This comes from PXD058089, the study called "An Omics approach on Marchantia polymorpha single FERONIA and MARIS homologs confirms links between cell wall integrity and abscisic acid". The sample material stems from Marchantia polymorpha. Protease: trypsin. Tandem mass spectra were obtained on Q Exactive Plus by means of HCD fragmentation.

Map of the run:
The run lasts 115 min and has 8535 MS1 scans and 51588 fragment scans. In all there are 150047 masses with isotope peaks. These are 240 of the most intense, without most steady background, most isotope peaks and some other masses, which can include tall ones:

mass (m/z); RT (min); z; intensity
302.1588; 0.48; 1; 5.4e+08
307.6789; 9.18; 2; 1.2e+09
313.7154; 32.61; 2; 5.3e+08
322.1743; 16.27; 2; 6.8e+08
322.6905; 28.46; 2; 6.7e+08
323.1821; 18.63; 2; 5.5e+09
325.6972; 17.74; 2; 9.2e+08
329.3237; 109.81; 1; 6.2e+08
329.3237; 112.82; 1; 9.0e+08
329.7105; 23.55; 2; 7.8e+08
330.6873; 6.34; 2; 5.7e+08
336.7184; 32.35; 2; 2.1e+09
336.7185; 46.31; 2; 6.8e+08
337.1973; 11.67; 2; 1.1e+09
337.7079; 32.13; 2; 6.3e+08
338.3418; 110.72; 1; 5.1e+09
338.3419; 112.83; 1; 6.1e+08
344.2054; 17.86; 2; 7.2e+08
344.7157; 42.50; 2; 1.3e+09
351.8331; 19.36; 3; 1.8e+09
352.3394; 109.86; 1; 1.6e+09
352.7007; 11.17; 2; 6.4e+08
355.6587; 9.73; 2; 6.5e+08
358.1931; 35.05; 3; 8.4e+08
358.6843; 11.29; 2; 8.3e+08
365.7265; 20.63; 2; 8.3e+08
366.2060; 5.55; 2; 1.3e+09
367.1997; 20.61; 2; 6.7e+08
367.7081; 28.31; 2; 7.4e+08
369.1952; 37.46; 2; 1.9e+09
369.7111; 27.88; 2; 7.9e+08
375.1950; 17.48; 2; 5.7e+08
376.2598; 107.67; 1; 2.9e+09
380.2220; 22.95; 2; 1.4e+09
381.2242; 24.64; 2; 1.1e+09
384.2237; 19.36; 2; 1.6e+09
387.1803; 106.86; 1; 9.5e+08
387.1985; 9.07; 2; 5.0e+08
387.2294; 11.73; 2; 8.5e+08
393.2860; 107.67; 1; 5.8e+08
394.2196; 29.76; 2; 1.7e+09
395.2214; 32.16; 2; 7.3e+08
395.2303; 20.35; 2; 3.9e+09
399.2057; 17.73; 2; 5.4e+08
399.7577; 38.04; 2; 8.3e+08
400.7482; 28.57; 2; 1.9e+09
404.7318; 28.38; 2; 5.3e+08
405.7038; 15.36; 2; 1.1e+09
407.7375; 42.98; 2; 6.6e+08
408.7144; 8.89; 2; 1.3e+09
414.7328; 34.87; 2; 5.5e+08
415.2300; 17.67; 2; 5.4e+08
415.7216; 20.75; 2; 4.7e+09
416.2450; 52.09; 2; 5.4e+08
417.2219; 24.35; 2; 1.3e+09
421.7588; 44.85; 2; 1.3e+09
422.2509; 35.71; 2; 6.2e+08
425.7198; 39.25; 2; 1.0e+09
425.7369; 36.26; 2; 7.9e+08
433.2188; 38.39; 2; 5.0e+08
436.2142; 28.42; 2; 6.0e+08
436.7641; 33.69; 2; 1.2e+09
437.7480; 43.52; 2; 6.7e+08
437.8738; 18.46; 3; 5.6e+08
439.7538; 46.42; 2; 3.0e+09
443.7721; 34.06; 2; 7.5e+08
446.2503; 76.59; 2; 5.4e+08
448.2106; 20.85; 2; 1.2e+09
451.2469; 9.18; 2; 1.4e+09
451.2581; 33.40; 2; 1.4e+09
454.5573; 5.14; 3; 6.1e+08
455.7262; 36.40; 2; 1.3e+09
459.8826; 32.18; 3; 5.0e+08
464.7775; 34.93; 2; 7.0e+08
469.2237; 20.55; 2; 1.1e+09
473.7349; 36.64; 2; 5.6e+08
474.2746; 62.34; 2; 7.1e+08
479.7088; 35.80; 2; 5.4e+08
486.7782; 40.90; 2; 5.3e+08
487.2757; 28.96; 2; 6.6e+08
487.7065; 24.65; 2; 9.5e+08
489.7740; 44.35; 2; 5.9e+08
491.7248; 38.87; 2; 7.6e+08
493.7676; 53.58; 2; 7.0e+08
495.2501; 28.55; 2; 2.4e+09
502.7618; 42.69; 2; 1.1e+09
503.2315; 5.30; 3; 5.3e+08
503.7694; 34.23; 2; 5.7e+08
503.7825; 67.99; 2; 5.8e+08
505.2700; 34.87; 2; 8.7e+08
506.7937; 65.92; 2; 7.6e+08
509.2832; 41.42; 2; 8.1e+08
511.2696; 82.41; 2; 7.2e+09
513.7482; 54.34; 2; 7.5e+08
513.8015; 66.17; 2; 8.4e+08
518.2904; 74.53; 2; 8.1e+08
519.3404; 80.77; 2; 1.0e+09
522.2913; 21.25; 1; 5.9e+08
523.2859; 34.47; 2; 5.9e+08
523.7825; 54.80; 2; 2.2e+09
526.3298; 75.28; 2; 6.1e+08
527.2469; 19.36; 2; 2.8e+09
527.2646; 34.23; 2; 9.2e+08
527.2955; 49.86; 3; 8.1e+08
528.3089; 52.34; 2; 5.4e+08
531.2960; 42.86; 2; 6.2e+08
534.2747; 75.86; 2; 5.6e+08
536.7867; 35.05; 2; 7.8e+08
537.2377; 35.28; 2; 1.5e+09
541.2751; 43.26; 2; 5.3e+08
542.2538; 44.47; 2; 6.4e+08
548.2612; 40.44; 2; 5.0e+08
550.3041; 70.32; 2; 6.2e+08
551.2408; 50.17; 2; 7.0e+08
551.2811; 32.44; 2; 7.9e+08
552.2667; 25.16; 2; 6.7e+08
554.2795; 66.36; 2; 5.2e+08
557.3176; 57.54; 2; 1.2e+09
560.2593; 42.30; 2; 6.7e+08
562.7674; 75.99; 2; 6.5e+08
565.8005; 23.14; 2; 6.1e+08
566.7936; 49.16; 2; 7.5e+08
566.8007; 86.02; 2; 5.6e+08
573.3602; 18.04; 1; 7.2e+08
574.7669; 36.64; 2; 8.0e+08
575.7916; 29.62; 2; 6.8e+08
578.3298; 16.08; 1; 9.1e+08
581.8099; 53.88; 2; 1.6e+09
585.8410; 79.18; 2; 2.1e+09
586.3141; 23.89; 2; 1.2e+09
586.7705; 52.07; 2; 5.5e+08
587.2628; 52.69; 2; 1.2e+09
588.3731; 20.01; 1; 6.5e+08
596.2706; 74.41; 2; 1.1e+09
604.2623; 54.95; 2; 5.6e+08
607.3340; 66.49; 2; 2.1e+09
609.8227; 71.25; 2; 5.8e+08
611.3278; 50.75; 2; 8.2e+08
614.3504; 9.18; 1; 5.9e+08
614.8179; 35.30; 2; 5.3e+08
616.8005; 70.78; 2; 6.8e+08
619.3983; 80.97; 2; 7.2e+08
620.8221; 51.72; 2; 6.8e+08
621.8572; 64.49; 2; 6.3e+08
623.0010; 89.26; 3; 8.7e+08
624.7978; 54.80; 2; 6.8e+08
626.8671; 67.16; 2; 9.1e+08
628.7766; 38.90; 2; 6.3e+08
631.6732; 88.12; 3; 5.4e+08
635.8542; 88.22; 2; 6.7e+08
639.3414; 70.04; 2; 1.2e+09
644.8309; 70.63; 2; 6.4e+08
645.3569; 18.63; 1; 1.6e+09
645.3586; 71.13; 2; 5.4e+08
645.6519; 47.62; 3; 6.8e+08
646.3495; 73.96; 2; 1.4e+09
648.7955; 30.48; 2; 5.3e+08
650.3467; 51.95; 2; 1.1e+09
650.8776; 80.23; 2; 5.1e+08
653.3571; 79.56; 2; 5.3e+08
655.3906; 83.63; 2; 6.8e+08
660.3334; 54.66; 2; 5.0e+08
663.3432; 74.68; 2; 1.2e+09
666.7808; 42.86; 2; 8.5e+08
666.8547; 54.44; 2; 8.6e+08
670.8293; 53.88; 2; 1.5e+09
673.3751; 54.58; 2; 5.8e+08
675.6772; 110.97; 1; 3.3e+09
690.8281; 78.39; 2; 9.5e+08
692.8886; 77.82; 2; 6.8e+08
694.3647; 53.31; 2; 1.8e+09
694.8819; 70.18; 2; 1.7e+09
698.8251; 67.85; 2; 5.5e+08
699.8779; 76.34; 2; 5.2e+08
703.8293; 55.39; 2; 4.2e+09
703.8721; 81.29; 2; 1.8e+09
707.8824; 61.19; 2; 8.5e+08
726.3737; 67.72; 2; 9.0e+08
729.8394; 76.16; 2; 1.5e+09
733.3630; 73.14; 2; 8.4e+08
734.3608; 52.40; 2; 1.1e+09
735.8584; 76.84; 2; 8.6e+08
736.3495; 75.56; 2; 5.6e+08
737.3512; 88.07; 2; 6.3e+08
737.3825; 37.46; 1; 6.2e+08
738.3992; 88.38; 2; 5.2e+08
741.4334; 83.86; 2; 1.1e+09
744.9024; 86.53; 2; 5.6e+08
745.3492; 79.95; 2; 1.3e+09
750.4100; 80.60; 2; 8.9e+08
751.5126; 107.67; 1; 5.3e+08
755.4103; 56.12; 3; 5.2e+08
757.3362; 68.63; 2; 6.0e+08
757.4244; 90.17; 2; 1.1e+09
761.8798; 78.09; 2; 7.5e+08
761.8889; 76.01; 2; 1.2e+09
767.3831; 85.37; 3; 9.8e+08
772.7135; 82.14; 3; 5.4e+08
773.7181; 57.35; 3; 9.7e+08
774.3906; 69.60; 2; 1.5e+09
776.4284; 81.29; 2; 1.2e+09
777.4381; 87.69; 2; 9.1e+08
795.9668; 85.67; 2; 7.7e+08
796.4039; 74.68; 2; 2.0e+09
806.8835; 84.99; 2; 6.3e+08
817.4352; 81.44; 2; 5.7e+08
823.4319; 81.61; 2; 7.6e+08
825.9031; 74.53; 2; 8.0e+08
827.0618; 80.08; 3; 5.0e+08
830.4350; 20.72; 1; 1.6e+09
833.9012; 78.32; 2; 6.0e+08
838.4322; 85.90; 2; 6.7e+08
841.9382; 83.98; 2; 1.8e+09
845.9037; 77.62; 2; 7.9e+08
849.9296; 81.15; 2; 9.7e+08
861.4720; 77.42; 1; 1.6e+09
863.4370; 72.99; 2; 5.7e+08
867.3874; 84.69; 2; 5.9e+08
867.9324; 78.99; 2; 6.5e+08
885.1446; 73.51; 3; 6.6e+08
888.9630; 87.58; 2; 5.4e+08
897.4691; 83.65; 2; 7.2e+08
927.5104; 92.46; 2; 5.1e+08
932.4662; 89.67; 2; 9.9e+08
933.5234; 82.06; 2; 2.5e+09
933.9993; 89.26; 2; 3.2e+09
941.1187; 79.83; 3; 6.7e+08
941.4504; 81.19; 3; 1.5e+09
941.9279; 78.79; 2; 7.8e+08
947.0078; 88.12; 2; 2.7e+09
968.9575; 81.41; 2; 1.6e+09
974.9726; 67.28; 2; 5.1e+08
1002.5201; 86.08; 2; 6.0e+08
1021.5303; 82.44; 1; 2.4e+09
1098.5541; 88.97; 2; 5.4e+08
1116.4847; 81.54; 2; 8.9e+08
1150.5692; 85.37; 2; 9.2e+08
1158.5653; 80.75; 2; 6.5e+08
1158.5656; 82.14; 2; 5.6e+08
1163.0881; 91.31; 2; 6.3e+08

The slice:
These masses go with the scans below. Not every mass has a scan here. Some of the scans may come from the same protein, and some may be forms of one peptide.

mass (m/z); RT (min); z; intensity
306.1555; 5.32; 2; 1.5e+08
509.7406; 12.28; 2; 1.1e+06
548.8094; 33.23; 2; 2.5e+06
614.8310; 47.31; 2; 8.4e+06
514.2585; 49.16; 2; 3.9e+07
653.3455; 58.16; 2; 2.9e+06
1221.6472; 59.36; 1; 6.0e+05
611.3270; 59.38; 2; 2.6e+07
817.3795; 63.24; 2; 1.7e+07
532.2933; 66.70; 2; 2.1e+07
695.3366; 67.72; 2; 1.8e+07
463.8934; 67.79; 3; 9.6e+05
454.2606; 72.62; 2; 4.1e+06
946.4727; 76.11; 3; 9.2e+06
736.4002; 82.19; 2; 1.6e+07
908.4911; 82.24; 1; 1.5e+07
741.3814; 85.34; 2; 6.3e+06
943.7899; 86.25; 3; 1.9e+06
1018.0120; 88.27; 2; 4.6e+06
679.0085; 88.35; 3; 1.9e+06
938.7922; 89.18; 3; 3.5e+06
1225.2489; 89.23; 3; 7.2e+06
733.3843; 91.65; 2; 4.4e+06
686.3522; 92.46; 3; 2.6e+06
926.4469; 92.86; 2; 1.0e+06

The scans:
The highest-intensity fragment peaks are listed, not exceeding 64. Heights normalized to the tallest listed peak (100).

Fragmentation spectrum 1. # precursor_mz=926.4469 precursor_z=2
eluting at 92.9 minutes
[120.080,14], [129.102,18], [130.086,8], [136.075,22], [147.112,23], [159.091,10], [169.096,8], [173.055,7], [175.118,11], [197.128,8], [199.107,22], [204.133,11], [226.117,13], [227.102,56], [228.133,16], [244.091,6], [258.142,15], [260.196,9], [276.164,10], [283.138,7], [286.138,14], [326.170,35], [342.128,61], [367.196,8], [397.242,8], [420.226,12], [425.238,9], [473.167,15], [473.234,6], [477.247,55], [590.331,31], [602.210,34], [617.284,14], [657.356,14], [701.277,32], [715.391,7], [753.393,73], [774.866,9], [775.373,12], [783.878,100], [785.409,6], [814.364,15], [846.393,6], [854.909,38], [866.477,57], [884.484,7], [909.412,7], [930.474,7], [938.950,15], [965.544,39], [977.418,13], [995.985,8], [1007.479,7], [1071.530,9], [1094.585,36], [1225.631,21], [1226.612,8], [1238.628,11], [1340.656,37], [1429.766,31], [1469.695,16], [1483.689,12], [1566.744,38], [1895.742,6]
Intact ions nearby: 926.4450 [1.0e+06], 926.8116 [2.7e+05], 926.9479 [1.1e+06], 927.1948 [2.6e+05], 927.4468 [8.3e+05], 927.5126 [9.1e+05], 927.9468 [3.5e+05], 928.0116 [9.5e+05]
Peak labels: y1-H2O (129.102); y1-NH3 (130.086); imm. Y (136.075); y1 (147.112); b2 (173.055); internal PE-CO (199.107); internal PE (227.102); a3 (258.142); y2 (260.196); b3 (286.138); internal PED (342.128); y3 (420.226); internal PEDM (473.167); y4 (477.247); y5 (590.331); internal PEDME (602.210); internal PEDMEV (701.277); y6 (753.393); y13-H2O^2 (774.866); y13-H2O^2+i (775.373); y13^2 (783.878); y7 (866.477); y8 (965.544); y9 (1094.585); y10 (1225.631); y11 (1340.656); y12 (1469.695); y13 (1566.744)
Shortlist:
- DGLPEDMEVIYIGC[Carbamidomethyl]LK: 0.99

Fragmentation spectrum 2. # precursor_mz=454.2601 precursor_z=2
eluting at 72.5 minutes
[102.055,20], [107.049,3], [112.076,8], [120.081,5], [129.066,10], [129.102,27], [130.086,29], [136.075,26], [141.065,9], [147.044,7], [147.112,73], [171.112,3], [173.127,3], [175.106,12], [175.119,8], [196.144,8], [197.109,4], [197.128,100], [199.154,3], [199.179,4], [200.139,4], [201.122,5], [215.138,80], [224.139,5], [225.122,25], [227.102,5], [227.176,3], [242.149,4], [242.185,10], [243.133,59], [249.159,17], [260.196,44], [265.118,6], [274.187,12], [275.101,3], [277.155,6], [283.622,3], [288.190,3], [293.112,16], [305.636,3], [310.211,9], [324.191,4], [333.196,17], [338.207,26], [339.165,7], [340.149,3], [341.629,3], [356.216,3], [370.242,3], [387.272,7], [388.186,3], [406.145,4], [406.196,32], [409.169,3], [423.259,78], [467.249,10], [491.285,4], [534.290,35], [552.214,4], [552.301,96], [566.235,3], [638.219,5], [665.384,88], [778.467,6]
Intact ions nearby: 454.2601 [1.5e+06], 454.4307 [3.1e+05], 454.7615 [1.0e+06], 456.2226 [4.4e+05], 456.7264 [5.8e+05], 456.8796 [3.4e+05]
Peak labels: a1 (102.055); y1-H2O (129.102); y1-NH3 (130.086); imm. Y (136.075); y1 (147.112); internal LL-CO (199.179); a2 (215.138); b2-H2O (225.122); internal LL (227.176); y2-H2O (242.185); b2 (243.133); internal YL-CO (249.159); y2 (260.196); internal EY-CO (265.118); internal EY-H2O (275.101); internal YL (277.155); internal EY (293.112); y5-H2O^2 (324.191); y5^2 (333.196); b3-H2O (338.207); b3 (356.216); internal LEY-H2O (388.186); internal LEY (406.196); y3 (423.259); b4-H2O (467.249); y4-H2O (534.290); y4 (552.301); y5 (665.384); y6 (778.467)
Shortlist:
- ELLEYLK: 0.50
- EILEYLK: 0.50

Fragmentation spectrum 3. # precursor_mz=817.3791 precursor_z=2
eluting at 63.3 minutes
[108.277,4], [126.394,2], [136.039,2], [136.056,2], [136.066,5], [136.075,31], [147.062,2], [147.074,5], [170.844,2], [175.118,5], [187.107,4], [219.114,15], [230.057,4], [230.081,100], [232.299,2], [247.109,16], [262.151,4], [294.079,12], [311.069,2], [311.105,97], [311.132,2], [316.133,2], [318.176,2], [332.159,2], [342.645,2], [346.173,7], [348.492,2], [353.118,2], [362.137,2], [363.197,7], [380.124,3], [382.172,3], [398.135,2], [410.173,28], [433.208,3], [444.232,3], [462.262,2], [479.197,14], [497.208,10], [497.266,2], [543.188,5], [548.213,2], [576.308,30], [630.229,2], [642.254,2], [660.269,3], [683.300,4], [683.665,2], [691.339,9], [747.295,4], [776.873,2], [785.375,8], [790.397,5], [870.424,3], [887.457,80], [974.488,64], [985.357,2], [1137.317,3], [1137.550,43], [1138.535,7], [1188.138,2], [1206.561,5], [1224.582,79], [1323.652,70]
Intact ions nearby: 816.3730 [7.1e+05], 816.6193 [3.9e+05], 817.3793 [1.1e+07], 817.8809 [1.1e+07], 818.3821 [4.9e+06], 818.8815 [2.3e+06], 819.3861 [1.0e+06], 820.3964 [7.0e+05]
Peak labels: imm. Y (136.075); y1 (175.118); internal VS (187.107); b2-CH4SO (247.109); y2 (262.151); b2 (311.105); y3-NH3 (346.173); y3 (363.197); b3 (410.173); b4-CH4SO (433.208); y8^2 (444.232); y4 (462.262); b4-H2O (479.197); b4 (497.208); y5 (576.308); b5-H2O (642.254); b5 (660.269); b6-CH4SO (683.300); y6 (691.339); b6 (747.295); precursor-CH4SO^2 (785.375); y7 (790.397); y8-NH3 (870.424); y8 (887.457); y9 (974.488); y10 (1137.550); y11-H2O (1206.561); y11 (1224.582); y12 (1323.652)
Shortlist:
- YM[Oxidation]VSYSPVDNVTSR: 0.99

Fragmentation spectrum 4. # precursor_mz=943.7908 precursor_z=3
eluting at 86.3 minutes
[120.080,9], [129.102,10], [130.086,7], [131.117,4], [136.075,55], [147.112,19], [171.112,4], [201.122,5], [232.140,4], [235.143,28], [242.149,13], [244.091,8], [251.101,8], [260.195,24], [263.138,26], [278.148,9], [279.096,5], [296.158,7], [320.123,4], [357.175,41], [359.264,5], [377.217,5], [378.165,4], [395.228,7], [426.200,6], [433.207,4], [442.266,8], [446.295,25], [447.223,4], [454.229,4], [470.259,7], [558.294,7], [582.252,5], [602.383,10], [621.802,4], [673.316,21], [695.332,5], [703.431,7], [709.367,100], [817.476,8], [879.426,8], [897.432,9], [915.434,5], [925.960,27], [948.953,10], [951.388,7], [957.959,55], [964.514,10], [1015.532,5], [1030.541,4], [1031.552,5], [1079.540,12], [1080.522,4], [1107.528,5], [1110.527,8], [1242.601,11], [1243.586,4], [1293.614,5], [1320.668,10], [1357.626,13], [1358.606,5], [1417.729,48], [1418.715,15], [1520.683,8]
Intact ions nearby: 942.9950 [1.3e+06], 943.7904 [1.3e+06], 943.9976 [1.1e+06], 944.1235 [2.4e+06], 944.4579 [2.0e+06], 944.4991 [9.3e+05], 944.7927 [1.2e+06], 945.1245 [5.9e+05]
Peak labels: y1-H2O (129.102); y1-NH3 (130.086); imm. Y (136.075); y1 (147.112); internal SL (201.122); a2 (235.143); internal YS (251.101); y2 (260.195); b2 (263.138); internal TPP-H2O (278.148); internal YD (279.096); internal TPP (296.158); y3 (359.264); internal VYD (378.165); internal PPTV (395.228); b3 (426.200); y4 (446.295); b5-H2O (582.252); y6 (602.383); y11^2 (621.802); internal PPTVYD (673.316); b6-H2O (695.332); y7 (703.431); y8 (817.476); b8-H2O (897.432); b8 (915.434); y17-CH4SO^2 (925.960); y17-H2O^2 (948.953); y17^2 (957.959); y9 (964.514); y10-CH4SO (1015.532); y10 (1079.540); y11 (1242.601); y12 (1357.626); y13 (1520.683)
Shortlist:
- YVYSSLTTPPTVYDYDM[Oxidation]NTGVSVLK: 0.99

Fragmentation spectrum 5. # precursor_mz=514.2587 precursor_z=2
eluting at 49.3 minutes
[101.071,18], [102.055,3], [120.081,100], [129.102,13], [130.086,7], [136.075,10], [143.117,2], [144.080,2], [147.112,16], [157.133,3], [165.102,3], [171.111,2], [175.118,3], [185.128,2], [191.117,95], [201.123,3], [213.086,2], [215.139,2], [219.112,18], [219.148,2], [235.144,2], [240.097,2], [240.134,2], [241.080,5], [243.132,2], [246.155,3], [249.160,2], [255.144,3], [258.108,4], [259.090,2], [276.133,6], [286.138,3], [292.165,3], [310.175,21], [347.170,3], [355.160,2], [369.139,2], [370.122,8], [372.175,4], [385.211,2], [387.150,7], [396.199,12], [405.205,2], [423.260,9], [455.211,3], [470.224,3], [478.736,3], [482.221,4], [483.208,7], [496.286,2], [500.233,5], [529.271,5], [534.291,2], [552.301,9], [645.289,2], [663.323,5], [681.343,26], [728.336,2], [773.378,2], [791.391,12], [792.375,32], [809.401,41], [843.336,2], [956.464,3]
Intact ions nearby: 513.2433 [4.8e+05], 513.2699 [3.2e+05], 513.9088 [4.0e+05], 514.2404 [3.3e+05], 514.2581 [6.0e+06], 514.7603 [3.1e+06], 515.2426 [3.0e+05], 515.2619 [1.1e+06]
Peak labels: imm. Q (101.071); imm. E (102.055); imm. F (120.081); y1-H2O (129.102); y1-NH3 (130.086); imm. Y (136.075); y1 (147.112); a2 (191.117); internal EL-CO (215.139); b2 (219.112); internal QE-H2O (240.097); internal EE-H2O (241.080); internal EL (243.132); internal QE (258.108); internal EE (259.090); internal FQ (276.133); y2-H2O (292.165); y2 (310.175); b3 (347.170); internal QEE-H2O (369.139); internal EEL (372.175); internal QEE (387.150); y6-H2O^2 (396.199); y6^2 (405.205); y3 (423.260); y7-NH3^2 (470.224); y7^2 (478.736); internal QEEL (500.233); y4-H2O (534.291); y4 (552.301); y5 (681.343); y6-H2O (791.391); y6-NH3 (792.375); y6 (809.401); y7 (956.464)
Shortlist:
- AFQEELYK: 0.99

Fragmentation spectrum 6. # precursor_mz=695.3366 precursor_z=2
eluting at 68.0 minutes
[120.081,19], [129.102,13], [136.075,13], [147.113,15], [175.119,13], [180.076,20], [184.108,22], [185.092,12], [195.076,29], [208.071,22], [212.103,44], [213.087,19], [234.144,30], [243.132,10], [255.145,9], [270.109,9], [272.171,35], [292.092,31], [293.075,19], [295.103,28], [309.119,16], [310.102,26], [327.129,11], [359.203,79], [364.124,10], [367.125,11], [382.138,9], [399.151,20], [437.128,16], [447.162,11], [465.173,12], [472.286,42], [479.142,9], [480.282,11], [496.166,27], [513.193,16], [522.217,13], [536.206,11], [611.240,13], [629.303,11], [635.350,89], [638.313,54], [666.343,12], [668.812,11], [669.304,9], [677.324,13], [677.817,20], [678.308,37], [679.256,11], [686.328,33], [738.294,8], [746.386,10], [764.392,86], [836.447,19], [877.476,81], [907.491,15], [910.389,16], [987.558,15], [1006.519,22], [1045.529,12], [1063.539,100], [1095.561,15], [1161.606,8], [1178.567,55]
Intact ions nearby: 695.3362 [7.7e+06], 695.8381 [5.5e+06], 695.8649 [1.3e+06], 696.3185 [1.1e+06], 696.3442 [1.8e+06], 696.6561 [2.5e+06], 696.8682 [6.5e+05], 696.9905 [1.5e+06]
Peak labels: imm. Y (136.075); y1 (175.119); a2 (184.108); internal SP (185.092); b2-NH3 (195.076); b2 (212.103); internal PD (213.087); internal EL (243.132); y2-NH3 (255.145); internal PDG (270.109); y2 (272.171); b3-H2O (309.119); b3-NH3 (310.102); b3 (327.129); y3 (359.203); b4-NH3 (367.125); internal PDGE (399.151); y4 (472.286); b5-NH3 (496.166); b5 (513.193); y11-H2O^2 (629.303); y5 (635.350); y11^2 (638.313); precursor-H2O^2 (686.328); b7-NH3 (738.294); y6-H2O (746.386); y6 (764.392); y7 (877.476); y8 (1006.519); y9-H2O (1045.529); y9 (1063.539); y10 (1178.567)
Shortlist:
- NPDGELEYLSPR: 0.99

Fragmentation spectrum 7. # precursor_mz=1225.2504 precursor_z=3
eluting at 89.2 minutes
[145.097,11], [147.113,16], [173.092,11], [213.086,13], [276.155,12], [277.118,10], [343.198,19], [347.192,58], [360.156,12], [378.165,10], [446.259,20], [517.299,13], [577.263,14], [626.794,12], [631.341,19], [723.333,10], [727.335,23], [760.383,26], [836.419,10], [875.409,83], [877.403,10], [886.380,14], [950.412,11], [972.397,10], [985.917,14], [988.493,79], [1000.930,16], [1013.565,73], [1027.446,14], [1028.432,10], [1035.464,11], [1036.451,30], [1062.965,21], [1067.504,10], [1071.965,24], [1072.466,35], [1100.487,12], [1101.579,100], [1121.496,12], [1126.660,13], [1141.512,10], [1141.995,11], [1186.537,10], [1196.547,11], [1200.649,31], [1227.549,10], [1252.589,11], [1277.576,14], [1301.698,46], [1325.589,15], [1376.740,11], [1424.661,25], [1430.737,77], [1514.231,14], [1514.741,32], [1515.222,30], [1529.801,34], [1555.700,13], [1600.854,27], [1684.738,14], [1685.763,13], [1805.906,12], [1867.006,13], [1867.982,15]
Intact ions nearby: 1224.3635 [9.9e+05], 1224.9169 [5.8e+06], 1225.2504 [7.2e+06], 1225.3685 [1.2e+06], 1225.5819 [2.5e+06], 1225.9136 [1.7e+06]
Peak labels: a2 (145.097); y1 (147.113); b2 (173.092); internal PD (213.086); y2 (276.155); y3 (347.192); internal EVM (360.156); y4 (446.259); y5 (517.299); y6 (631.341); b7 (727.335); y7 (760.383); y8 (875.409); y9 (988.493); b20^2 (1000.930); b21-H2O^2 (1027.446); b21^2 (1036.451); b22-H2O^2 (1062.965); b11 (1067.504); b22^2 (1071.965); b22^2+i (1072.466); y10 (1101.579); b23^2 (1121.496); b12 (1196.547); y11 (1200.649); b25-H2O^2 (1227.549); b26-NH3^2 (1277.576); y12 (1301.698); b13 (1325.589); b14 (1424.661); y13 (1430.737); y14 (1529.801); b15 (1555.700); y15 (1600.854); b16 (1684.738)
Shortlist:
- ATPDGERPGSVEEVMESGDGAAVETVLLDENAVAEK as its M+2 isotope: 0.99

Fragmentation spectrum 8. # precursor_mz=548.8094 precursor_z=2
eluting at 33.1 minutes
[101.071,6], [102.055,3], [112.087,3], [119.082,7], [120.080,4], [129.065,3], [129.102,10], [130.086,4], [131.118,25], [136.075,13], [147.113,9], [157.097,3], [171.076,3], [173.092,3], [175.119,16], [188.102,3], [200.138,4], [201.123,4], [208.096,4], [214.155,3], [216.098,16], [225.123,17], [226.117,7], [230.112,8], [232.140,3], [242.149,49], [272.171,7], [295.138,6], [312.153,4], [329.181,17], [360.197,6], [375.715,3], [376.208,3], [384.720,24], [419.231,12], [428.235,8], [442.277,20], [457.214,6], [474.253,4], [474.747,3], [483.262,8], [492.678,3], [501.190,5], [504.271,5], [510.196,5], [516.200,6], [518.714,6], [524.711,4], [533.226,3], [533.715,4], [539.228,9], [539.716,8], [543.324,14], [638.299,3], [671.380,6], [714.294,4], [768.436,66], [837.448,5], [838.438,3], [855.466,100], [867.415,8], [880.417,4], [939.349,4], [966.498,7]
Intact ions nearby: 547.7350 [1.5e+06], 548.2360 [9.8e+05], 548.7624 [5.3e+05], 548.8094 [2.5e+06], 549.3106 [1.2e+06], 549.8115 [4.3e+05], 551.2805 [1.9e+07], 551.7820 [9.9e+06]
Peak labels: imm. Q (101.071); imm. R-NH3 (112.087); y1 (175.119); internal QS-CO (188.102); a2 (214.155); internal QS (216.098); b2-NH3 (225.123); internal PQ (226.117); internal QT (230.112); b2 (242.149); b3-NH3 (312.153); b3 (329.181); y7-H2O^2 (375.715); y7-NH3^2 (376.208); y7^2 (384.720); y8-H2O^2 (419.231); y8^2 (428.235); y4 (442.277); y9-H2O^2 (483.262); y5 (543.324); y6 (671.380); y7 (768.436); y8-H2O (837.448); y8-NH3 (838.438); y8 (855.466); y9-NH3 (966.498)
Shortlist:
- IQSPQTPVAR: 0.99

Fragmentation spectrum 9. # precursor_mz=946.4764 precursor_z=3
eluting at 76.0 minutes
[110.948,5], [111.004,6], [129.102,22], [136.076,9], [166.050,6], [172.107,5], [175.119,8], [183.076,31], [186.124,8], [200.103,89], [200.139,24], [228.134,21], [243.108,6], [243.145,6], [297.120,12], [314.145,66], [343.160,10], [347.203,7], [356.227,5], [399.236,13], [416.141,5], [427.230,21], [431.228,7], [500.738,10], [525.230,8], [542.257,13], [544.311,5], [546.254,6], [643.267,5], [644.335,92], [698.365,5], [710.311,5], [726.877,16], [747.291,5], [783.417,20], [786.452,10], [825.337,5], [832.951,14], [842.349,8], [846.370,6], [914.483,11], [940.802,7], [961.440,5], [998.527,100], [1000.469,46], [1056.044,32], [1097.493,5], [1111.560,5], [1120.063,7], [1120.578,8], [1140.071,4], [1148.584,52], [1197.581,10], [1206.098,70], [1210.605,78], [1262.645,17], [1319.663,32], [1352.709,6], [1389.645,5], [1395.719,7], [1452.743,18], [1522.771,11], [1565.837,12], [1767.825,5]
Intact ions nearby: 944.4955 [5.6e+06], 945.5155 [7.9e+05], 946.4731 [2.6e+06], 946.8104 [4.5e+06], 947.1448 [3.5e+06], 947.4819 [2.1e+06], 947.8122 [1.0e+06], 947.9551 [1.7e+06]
Peak labels: imm. Y (136.076); a2 (172.107); y1 (175.119); b2-NH3 (183.076); internal GK (186.124); b2 (200.103); internal NL-CO (200.139); internal NL (228.134); internal QN (243.108); internal GGK (243.145); b3-NH3 (297.120); b3 (314.145); internal NLD (343.160); y3 (347.203); internal LGGK (356.227); a4 (399.236); internal DGQD (416.141); b4 (427.230); internal PAYV (431.228); y10^2 (500.738); b5-NH3 (525.230); b5 (542.257); internal PAYVL (544.311); y6 (644.335); y14^2 (698.365); b7-NH3 (710.311); y15^2 (726.877); y16^2 (783.417); b8-NH3 (825.337); y17^2 (832.951); y18^2 (914.483); precursor-NH3^3 (940.802); y20^2 (998.527); y10 (1000.469); y21^2 (1056.044); y22-NH3^2 (1111.560); y22^2 (1120.063); y23-NH3^2 (1140.071); y23^2 (1148.584); y24-NH3^2 (1197.581); y24^2 (1206.098); y12 (1210.605); y25^2 (1262.645); y26^2 (1319.663); y14 (1395.719); y15 (1452.743); y16 (1565.837)
Shortlist:
- AQNLDGQDPAYVLGGKPLPGSDPAEATR: 0.99

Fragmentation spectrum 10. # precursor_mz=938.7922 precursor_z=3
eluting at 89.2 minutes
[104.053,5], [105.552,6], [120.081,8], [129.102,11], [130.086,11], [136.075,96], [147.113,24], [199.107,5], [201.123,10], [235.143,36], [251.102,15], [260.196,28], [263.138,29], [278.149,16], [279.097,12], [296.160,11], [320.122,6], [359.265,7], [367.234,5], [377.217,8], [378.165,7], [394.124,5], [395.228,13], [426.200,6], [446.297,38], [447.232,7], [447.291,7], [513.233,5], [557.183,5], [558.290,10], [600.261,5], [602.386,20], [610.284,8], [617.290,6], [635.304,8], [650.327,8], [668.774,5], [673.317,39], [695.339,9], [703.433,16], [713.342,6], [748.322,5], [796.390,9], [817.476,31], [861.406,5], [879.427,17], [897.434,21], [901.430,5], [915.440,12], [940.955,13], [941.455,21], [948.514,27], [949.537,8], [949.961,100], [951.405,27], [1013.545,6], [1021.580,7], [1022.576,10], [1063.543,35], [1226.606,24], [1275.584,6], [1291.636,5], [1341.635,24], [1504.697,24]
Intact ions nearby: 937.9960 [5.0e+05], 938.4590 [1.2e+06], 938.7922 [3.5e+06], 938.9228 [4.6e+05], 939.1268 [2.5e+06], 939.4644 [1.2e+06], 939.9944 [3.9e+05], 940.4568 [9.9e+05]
Peak labels: imm. M (104.053); y1-H2O (129.102); y1-NH3 (130.086); imm. Y (136.075); y1 (147.113); internal TP (199.107); internal SL (201.123); a2 (235.143); internal YS (251.102); y2 (260.196); b2 (263.138); internal TPP-H2O (278.149); internal YD (279.097); internal TPP (296.160); y3 (359.265); internal VYD (378.165); internal DYD (394.124); internal PPTV (395.228); b3 (426.200); y4 (446.297); b4 (513.233); internal YDYD (557.183); internal PPTVY (558.290); b5 (600.261); y6 (602.386); internal PPTVYD (673.317); b6-H2O (695.339); y7 (703.433); b6 (713.342); b7-H2O (796.390); y8 (817.476); b8-H2O (897.434); y16^2 (901.430); b8 (915.440); y17-H2O^2 (940.955); y17-NH3^2 (941.455); y9 (948.514); y17^2 (949.961); y10 (1063.543); y11 (1226.606); y12 (1341.635); y13 (1504.697)
Shortlist:
- YVYSSLTTPPTVYDYDMNTGVSVLK as its M+1 isotope: 0.99

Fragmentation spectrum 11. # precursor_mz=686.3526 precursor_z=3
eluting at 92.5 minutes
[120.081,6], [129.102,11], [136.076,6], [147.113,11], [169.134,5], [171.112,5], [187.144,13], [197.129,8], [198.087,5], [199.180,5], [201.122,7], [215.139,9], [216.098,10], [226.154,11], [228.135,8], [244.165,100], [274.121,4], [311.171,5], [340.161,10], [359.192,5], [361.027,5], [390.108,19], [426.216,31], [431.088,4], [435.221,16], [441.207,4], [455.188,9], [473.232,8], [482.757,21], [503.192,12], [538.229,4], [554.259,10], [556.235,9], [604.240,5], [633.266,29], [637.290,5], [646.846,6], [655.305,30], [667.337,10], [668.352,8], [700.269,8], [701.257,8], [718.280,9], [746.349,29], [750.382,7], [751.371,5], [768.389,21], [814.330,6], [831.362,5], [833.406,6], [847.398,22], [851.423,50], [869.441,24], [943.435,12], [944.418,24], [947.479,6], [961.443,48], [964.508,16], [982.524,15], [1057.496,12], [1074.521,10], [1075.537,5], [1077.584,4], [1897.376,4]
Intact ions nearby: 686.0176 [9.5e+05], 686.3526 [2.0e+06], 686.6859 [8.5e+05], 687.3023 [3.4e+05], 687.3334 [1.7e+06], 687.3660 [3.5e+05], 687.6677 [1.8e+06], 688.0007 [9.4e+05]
Peak labels: y1-H2O (129.102); y1 (147.113); a2 (171.112); internal IT-CO (187.144); internal IT-H2O (197.129); internal NT-H2O (198.087); internal IT (215.139); internal NT (216.098); y2-H2O (226.154); internal LN (228.135); y2 (244.165); internal LC[Carbamidomethyl] (274.121); internal PNQ (340.161); y3 (359.192); internal C[Carbamidomethyl]ND (390.108); b4 (441.207); internal PNQD (455.188); y4 (473.232); internal LC[Carbamidomethyl]ND (503.192); b5-H2O (538.229); internal PNQDV (554.259); b5 (556.235); y5 (633.266); b6-H2O (637.290); b6 (655.305); internal PNQDVI (667.337); y6 (746.349); b7-H2O (750.382); b7 (768.389); y7 (847.398); b8-H2O (851.423); b8 (869.441); y8-H2O (943.435); y8-NH3 (944.418); y8 (961.443); b9-H2O (964.508); b9 (982.524); y9-NH3 (1057.496); y9 (1074.521); b10-H2O (1077.584)
Shortlist:
- TPNQDVITLLNTLC[Carbamidomethyl]NDPK as its M+1 isotope: 0.98

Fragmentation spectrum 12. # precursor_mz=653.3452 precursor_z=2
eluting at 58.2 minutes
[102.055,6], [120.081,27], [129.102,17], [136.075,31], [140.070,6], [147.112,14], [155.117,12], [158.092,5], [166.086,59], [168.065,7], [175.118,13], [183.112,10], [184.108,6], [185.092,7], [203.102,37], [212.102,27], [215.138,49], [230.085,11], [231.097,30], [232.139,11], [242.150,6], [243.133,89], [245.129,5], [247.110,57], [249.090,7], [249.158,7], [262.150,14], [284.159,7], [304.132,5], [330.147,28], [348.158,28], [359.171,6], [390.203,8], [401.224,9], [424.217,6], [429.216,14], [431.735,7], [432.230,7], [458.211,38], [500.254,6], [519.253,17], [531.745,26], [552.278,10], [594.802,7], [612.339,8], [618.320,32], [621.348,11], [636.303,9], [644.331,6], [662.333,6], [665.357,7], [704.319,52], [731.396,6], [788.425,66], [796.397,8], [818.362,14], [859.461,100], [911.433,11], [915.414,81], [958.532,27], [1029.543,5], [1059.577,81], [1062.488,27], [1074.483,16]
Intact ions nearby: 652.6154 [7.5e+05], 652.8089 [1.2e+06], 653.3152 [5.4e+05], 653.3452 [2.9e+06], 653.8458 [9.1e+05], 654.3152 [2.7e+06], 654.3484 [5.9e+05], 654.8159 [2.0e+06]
Peak labels: imm. E (102.055); y1-NH3 (158.092); y1 (175.118); b2-CH4SO (183.112); y2 (232.139); internal AGI (242.150); b2 (247.110); b3-CH4SO (284.159); b3-H2O (330.147); b3 (348.158); b4-H2O (429.216); b5-H2O (500.254); y5 (519.253); y12-H2O^2 (594.802); y6 (618.320); precursor-CH4SO^2 (621.348); y7 (731.396); y8 (788.425); y9 (859.461); y10 (958.532); y11 (1059.577)
Shortlist:
- VM[Oxidation]TVAGIVSAEGR: 0.99
Probable second peptide in the scan: IEFPNPSEESR (2+, m/z 652.81): b2 (243.133); y2 (262.150); b3 (390.203); y6 (704.319); y7 (818.362); y8 (915.414); y9 (1062.488)

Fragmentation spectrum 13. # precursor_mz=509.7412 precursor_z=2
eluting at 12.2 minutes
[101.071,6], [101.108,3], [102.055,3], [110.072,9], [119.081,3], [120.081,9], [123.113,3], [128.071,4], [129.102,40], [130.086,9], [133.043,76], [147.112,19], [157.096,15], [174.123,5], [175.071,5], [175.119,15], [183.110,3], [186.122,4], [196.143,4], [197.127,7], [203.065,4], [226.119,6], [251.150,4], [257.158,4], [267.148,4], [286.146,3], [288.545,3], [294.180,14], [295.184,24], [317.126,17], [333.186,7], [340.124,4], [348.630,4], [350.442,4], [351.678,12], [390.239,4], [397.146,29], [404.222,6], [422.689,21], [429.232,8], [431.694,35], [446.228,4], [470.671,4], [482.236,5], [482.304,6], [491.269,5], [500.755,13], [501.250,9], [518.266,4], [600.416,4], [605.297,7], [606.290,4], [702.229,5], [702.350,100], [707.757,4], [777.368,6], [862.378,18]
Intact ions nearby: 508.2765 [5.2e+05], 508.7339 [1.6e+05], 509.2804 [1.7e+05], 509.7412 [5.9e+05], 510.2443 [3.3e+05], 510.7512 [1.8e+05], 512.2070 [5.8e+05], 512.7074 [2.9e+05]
Peak labels: a2 (129.102); imm. C(cam) (133.043); b2 (157.096); y1 (175.119); b3 (317.126); y3 (333.186); y7^2 (351.678); y4 (404.222); y8-H2O^2 (422.689); y8^2 (431.694); y5 (518.266); y6 (605.297); y7 (702.350); y8 (862.378)
Shortlist:
- GVC[Carbamidomethyl]PSNAGTR: 0.99

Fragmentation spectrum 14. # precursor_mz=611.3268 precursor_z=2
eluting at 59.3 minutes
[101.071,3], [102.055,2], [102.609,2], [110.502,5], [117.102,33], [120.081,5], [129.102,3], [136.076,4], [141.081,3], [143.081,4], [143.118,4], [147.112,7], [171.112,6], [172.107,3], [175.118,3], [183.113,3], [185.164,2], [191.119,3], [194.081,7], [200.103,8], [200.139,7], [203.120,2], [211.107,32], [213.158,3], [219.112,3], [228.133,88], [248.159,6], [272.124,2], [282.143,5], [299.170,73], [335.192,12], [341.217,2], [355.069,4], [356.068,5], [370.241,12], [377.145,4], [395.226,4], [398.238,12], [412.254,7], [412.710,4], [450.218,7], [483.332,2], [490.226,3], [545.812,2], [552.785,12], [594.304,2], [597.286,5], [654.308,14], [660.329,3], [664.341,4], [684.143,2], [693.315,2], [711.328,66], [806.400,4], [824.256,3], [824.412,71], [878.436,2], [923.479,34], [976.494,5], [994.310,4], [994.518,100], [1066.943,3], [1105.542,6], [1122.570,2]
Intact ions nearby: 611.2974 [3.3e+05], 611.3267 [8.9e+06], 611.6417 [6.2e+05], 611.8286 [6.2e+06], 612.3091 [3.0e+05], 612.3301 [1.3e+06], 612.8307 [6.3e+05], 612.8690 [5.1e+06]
Peak labels: imm. Q (101.071); imm. F (120.081); y1-H2O (129.102); internal AV-CO (143.118); y1 (147.112); internal AV (171.112); internal QA-CO (172.107); internal VL-CO (185.164); internal QA (200.103); a2 (200.139); b2-NH3 (211.107); internal VL (213.158); b2 (228.133); y2 (248.159); b3-NH3 (282.143); b3 (299.170); y3 (335.192); internal AVLG (341.217); a4 (370.241); internal GGFD (377.145); b4 (398.238); internal QAVL (412.254); y8^2 (412.710); y4 (450.218); y11-H2O^2 (552.785); y5 (597.286); y6 (654.308); y7-H2O (693.315); y7 (711.328); y8-H2O (806.400); y8 (824.412); y9 (923.479); y10 (994.518); y11-NH3 (1105.542); y11 (1122.570)
Shortlist:
- VQAVLGGFDSTK: 0.99

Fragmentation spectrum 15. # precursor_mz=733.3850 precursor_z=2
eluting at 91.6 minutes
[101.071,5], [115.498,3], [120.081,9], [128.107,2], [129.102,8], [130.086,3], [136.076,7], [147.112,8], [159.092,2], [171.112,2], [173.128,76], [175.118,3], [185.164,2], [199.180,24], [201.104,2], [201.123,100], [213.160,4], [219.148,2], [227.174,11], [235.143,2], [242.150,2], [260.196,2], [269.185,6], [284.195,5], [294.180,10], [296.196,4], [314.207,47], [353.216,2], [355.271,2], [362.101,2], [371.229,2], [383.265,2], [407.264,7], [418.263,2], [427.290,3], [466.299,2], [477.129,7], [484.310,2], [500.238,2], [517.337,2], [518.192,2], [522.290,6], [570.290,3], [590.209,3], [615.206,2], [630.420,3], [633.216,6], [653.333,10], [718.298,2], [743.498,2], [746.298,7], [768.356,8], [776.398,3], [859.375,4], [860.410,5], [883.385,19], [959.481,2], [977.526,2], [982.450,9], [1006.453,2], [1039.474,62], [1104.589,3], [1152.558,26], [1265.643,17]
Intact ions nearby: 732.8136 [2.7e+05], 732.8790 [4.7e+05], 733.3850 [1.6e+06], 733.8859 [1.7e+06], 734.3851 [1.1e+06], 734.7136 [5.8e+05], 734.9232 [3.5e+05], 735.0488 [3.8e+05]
Peak labels: imm. F (120.081); y1-H2O (129.102); y1-NH3 (130.086); y1 (147.112); internal LG (171.112); a2 (173.128); internal VL-CO (185.164); internal LL-CO (199.180); b2 (201.123); internal VL (213.160); internal LL (227.174); internal LLG (284.195); y2 (294.180); b3-H2O (296.196); b3 (314.207); internal DDM (362.101); internal VLLG (383.265); y3 (407.264); b4 (427.290); b5-H2O (466.299); internal DDMD (477.129); b5 (484.310); y4 (522.290); y5 (653.333); y6 (768.356); y7 (883.385); y8 (982.450); y9 (1039.474); y10 (1152.558); y11 (1265.643)
Shortlist:
- TVLLGVDDMDIFK: 0.99

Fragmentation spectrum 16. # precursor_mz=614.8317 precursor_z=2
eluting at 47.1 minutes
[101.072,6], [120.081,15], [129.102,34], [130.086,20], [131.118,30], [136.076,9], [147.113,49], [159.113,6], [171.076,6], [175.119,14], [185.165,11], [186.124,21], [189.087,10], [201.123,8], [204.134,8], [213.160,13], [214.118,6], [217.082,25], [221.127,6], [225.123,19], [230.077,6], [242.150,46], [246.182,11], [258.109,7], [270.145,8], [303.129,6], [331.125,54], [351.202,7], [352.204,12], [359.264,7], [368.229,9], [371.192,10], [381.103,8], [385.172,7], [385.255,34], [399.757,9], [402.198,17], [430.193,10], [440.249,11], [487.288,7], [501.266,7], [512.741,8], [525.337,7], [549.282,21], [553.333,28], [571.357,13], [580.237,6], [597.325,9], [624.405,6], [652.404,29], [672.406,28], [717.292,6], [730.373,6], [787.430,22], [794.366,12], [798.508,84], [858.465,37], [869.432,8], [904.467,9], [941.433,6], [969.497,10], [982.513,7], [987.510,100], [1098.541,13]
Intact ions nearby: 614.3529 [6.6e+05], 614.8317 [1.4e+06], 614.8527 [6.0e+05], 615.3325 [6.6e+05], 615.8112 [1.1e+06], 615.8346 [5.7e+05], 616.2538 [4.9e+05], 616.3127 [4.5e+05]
Peak labels: imm. Q (101.072); y1 (175.119); b2-NH3 (225.123); b2 (242.150); y3-NH3 (368.229); b3 (371.192); y3 (385.255); y10-H2O^2 (549.282); y5 (571.357); y6 (672.406); y7 (787.430); y8 (858.465); y9-H2O (969.497); y9 (987.510); y10-NH3 (1098.541)
Shortlist:
- IQEADTSVPLR: 0.99

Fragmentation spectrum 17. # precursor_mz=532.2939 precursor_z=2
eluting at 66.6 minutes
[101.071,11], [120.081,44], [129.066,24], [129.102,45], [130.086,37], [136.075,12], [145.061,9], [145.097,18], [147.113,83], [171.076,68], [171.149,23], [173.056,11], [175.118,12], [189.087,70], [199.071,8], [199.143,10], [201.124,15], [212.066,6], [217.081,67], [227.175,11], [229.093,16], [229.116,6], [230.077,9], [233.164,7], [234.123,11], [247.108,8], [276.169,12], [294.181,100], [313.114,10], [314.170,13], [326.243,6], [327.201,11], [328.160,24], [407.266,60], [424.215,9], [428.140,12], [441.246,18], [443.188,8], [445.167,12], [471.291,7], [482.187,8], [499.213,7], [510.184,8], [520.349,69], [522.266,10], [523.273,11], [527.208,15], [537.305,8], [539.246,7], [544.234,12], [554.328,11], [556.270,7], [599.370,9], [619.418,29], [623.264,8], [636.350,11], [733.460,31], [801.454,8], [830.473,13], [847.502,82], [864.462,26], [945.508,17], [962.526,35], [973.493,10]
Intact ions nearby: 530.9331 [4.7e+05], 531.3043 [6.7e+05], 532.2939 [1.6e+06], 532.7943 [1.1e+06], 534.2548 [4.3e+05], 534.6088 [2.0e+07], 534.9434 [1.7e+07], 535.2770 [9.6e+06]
Peak labels: imm. F (120.081); y1-H2O (129.102); y1-NH3 (130.086); y1 (147.113); a2 (189.087); b2-H2O (199.071); b2 (217.081); internal LL (227.175); internal NN (229.093); internal DN (230.077); y2-H2O (276.169); y2 (294.181); b3-H2O (313.114); internal VLL (326.243); internal NVL (327.201); internal NNV (328.160); y3 (407.266); b4-NH3 (428.140); internal NNVL (441.246); internal DNNV (443.188); b4 (445.167); y4 (520.349); b5-NH3 (527.208); b5 (544.234); y5 (619.418); y6 (733.460); y7-NH3 (830.473); y7 (847.502); y8-NH3 (945.508); y8 (962.526)
Shortlist:
- TDNNVLLFK: 0.99

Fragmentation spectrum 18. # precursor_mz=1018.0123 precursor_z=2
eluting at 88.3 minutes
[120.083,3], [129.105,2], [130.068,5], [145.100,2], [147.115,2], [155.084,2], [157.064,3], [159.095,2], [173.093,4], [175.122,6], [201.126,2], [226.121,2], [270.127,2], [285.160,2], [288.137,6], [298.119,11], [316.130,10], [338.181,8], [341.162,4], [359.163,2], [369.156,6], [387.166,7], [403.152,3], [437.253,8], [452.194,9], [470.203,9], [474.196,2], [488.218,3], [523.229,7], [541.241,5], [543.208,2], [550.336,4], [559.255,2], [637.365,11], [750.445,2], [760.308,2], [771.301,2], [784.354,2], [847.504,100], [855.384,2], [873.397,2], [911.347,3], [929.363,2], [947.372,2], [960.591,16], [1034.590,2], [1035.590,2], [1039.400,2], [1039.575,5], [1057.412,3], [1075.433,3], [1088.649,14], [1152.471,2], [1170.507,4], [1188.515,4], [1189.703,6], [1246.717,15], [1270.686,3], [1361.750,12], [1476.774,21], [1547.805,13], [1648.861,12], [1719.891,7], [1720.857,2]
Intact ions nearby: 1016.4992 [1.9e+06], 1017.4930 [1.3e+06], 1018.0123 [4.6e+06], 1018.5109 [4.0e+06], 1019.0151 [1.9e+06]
Peak labels: internal AT (173.093); y1 (175.122); a2 (288.137); b2-H2O (298.119); b2 (316.130); y2 (338.181); b3-H2O (369.156); b3 (387.166); y3 (437.253); b4-H2O (470.203); b4 (488.218); b5-H2O (541.241); y4 (550.336); b5 (559.255); y5 (637.365); y6 (750.445); b7-H2O (771.301); y7 (847.504); b9-H2O (929.363); b9 (947.372); y8 (960.591); b10-H2O (1057.412); b10 (1075.433); y9 (1088.649); b11-H2O (1170.507); b11 (1188.515); y10 (1189.703); y11 (1246.717); y12 (1361.750); y13 (1476.774); y14 (1547.805); y15 (1648.861); y16 (1719.891)
Shortlist:
- EWATADDGTQIPISLVYR: 0.99

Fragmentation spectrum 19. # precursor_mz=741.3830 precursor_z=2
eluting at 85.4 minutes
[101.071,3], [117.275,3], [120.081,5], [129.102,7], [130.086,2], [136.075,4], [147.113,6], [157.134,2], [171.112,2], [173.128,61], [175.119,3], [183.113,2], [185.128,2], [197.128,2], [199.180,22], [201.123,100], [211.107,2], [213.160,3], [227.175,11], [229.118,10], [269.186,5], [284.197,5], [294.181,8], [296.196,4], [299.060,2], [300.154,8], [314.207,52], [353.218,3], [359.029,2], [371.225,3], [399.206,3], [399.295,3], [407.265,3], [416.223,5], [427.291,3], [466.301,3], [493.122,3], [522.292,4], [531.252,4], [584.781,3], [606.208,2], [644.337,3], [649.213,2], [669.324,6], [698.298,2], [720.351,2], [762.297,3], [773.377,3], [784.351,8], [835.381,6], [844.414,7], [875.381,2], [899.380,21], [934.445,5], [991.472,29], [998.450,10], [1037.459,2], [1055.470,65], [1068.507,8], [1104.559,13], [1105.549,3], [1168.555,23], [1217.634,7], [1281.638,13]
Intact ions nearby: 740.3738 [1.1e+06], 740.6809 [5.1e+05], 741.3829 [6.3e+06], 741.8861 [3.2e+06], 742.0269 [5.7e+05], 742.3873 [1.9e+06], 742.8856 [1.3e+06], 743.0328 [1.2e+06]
Compared with scan 15, this peptide measures about 16.00 Da heavier. The peaks in common include scan 15's b2, b3, b4, y1, y2, y3 and y4. Shifted by that mass: scan 15's y5 to 669.324, y6 to 784.351, y7 to 899.380, y8 to 998.450, y9 to 1055.470.
Peak labels: imm. F (120.081); y1-H2O (129.102); y1-NH3 (130.086); y1 (147.113); internal LG (171.112); a2 (173.128); b2-H2O (183.113); internal LL-CO (199.180); b2 (201.123); internal VL (213.160); internal LL (227.175); internal DI (229.118); internal LLG (284.197); y2 (294.181); b3-H2O (296.196); b3 (314.207); a4 (399.295); y3 (407.265); b4 (427.291); b5-H2O (466.301); internal DDM[Oxidation]D (493.122); y4 (522.292); y10^2 (584.781); y5 (669.324); y6-CH4SO (720.351); y6 (784.351); y7-CH4SO (835.381); y7 (899.380); y8-CH4SO (934.445); y9-CH4SO (991.472); y8 (998.450); y9-H2O (1037.459); y9 (1055.470); y10-CH4SO (1104.559); y10 (1168.555); y11-CH4SO (1217.634); y11 (1281.638)
Shortlist:
- TVLLGVDDM[Oxidation]DIFK: 0.99

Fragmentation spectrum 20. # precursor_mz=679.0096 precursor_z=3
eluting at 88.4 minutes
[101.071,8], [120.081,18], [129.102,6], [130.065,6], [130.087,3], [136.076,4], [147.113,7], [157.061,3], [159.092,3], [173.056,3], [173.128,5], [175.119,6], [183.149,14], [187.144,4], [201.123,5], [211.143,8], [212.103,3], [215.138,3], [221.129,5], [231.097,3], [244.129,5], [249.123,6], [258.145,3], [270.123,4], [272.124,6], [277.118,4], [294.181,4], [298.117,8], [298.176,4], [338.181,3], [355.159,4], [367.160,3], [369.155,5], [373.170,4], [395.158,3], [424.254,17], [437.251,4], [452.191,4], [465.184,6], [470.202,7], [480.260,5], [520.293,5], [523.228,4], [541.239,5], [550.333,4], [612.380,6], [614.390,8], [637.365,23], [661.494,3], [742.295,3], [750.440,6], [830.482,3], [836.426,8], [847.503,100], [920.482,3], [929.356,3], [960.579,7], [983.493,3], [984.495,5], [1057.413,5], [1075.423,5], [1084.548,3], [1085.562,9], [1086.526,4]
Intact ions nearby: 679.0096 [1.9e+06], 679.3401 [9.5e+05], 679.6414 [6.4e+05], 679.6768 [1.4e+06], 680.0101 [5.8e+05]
The same neutral mass as scan 18, in a different charge state and at about the same time. Shared peaks include scan 18's b10, y1, y2, y3, y4, y5, y7 and y8.
Peak labels: imm. Q (101.071); imm. Y (136.076); imm. W (159.092); internal DG (173.056); internal IS-CO (173.128); y1 (175.119); internal IP-CO (183.149); internal IS (201.123); internal IP (211.143); internal ATA (244.129); b2-H2O (298.117); internal PIS (298.176); y2 (338.181); b3-H2O (369.155); y7^2 (424.254); y3 (437.251); b4-H2O (470.202); b5-H2O (541.239); y4 (550.333); y5 (637.365); y7-NH3 (830.482); y7 (847.503); b9-H2O (929.356); y8 (960.579); b10-H2O (1057.413); b10 (1075.423)
Shortlist:
- EWATADDGTQIPISLVYR: 0.90

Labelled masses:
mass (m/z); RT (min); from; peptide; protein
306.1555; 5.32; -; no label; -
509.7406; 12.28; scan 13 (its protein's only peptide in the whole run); GVC[Carbamidomethyl]PSNAGTR; Peroxidase (A0A176VUG5) (rests on one peptide)
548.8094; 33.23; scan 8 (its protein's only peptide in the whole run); IQSPQTPVAR; DNA-directed RNA polymerase subunit beta (A0A176W9L9) (rests on one peptide)
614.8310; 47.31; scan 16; IQEADTSVPLR; Prolyl endopeptidase (A0A176VP96)
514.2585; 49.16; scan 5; AFQEELYK; Prolyl endopeptidase (A0A176VP96)
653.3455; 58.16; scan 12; VM[Oxidation]TVAGIVSAEGR; alpha,alpha-trehalose-phosphate synthase (UDP-forming) (A0A2R6W8M4)
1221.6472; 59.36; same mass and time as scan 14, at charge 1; VQAVLGGFDSTK; Prolyl endopeptidase (A0A176VP96)
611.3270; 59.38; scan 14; VQAVLGGFDSTK; Prolyl endopeptidase (A0A176VP96)
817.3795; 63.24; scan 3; YM[Oxidation]VSYSPVDNVTSR; Prolyl endopeptidase (A0A176VP96)
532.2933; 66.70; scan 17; TDNNVLLFK; Prolyl endopeptidase (A0A176VP96)
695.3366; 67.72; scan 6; NPDGELEYLSPR; Prolyl endopeptidase (A0A176VP96)
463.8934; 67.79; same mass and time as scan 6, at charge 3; NPDGELEYLSPR; Prolyl endopeptidase (A0A176VP96)
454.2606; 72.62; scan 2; ELLEYLK (I or L uncertain); Prolyl endopeptidase (A0A176VP96)
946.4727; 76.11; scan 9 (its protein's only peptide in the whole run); AQNLDGQDPAYVLGGKPLPGSDPAEATR; Peptidase S54 rhomboid domain-containing protein (A0A176VHV8) (rests on one peptide)
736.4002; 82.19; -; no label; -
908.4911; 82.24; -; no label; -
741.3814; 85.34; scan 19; TVLLGVDDM[Oxidation]DIFK; alpha,alpha-trehalose-phosphate synthase (UDP-forming) (A0A2R6W8M4)
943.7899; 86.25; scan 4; YVYSSLTTPPTVYDYDM[Oxidation]NTGVSVLK; Prolyl endopeptidase (A0A176VP96)
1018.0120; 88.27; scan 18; EWATADDGTQIPISLVYR; Prolyl endopeptidase (A0A176VP96)
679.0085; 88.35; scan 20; EWATADDGTQIPISLVYR; Prolyl endopeptidase (A0A176VP96)
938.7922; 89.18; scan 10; YVYSSLTTPPTVYDYDMNTGVSVLK as its M+1 isotope; Prolyl endopeptidase (A0A176VP96)
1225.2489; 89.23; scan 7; ATPDGERPGSVEEVMESGDGAAVETVLLDENAVAEK as its M+2 isotope; Prolyl endopeptidase (A0A176VP96)
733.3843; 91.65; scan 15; TVLLGVDDMDIFK; alpha,alpha-trehalose-phosphate synthase (UDP-forming) (A0A2R6W8M4)
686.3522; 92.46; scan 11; TPNQDVITLLNTLC[Carbamidomethyl]NDPK as its M+1 isotope; alpha,alpha-trehalose-phosphate synthase (UDP-forming) (A0A2R6W8M4)
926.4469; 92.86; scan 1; DGLPEDMEVIYIGC[Carbamidomethyl]LK; alpha,alpha-trehalose-phosphate synthase (UDP-forming) (A0A2R6W8M4)

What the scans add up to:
- Scans 1, 11, 12, 15 and 19: 4 peptides of alpha,alpha-trehalose-phosphate synthase (UDP-forming) (MARPO_0128s0020, A0A2R6W8M4). These scans cover residues 30-42, 98-113, 337-349 and 613-630 of its 872 residues.
- Scans 2, 3, 4, 5, 6, 7, 10, 14, 16, 17, 18 and 20: 10 peptides of Prolyl endopeptidase (AXG93_1175s1110, A0A176VP96). These scans cover residues 150-156, 171-178, 184-194, 217-252, 438-449, 567-591, 593-604, 610-627, 783-796 and 829-837 of its 874 residues.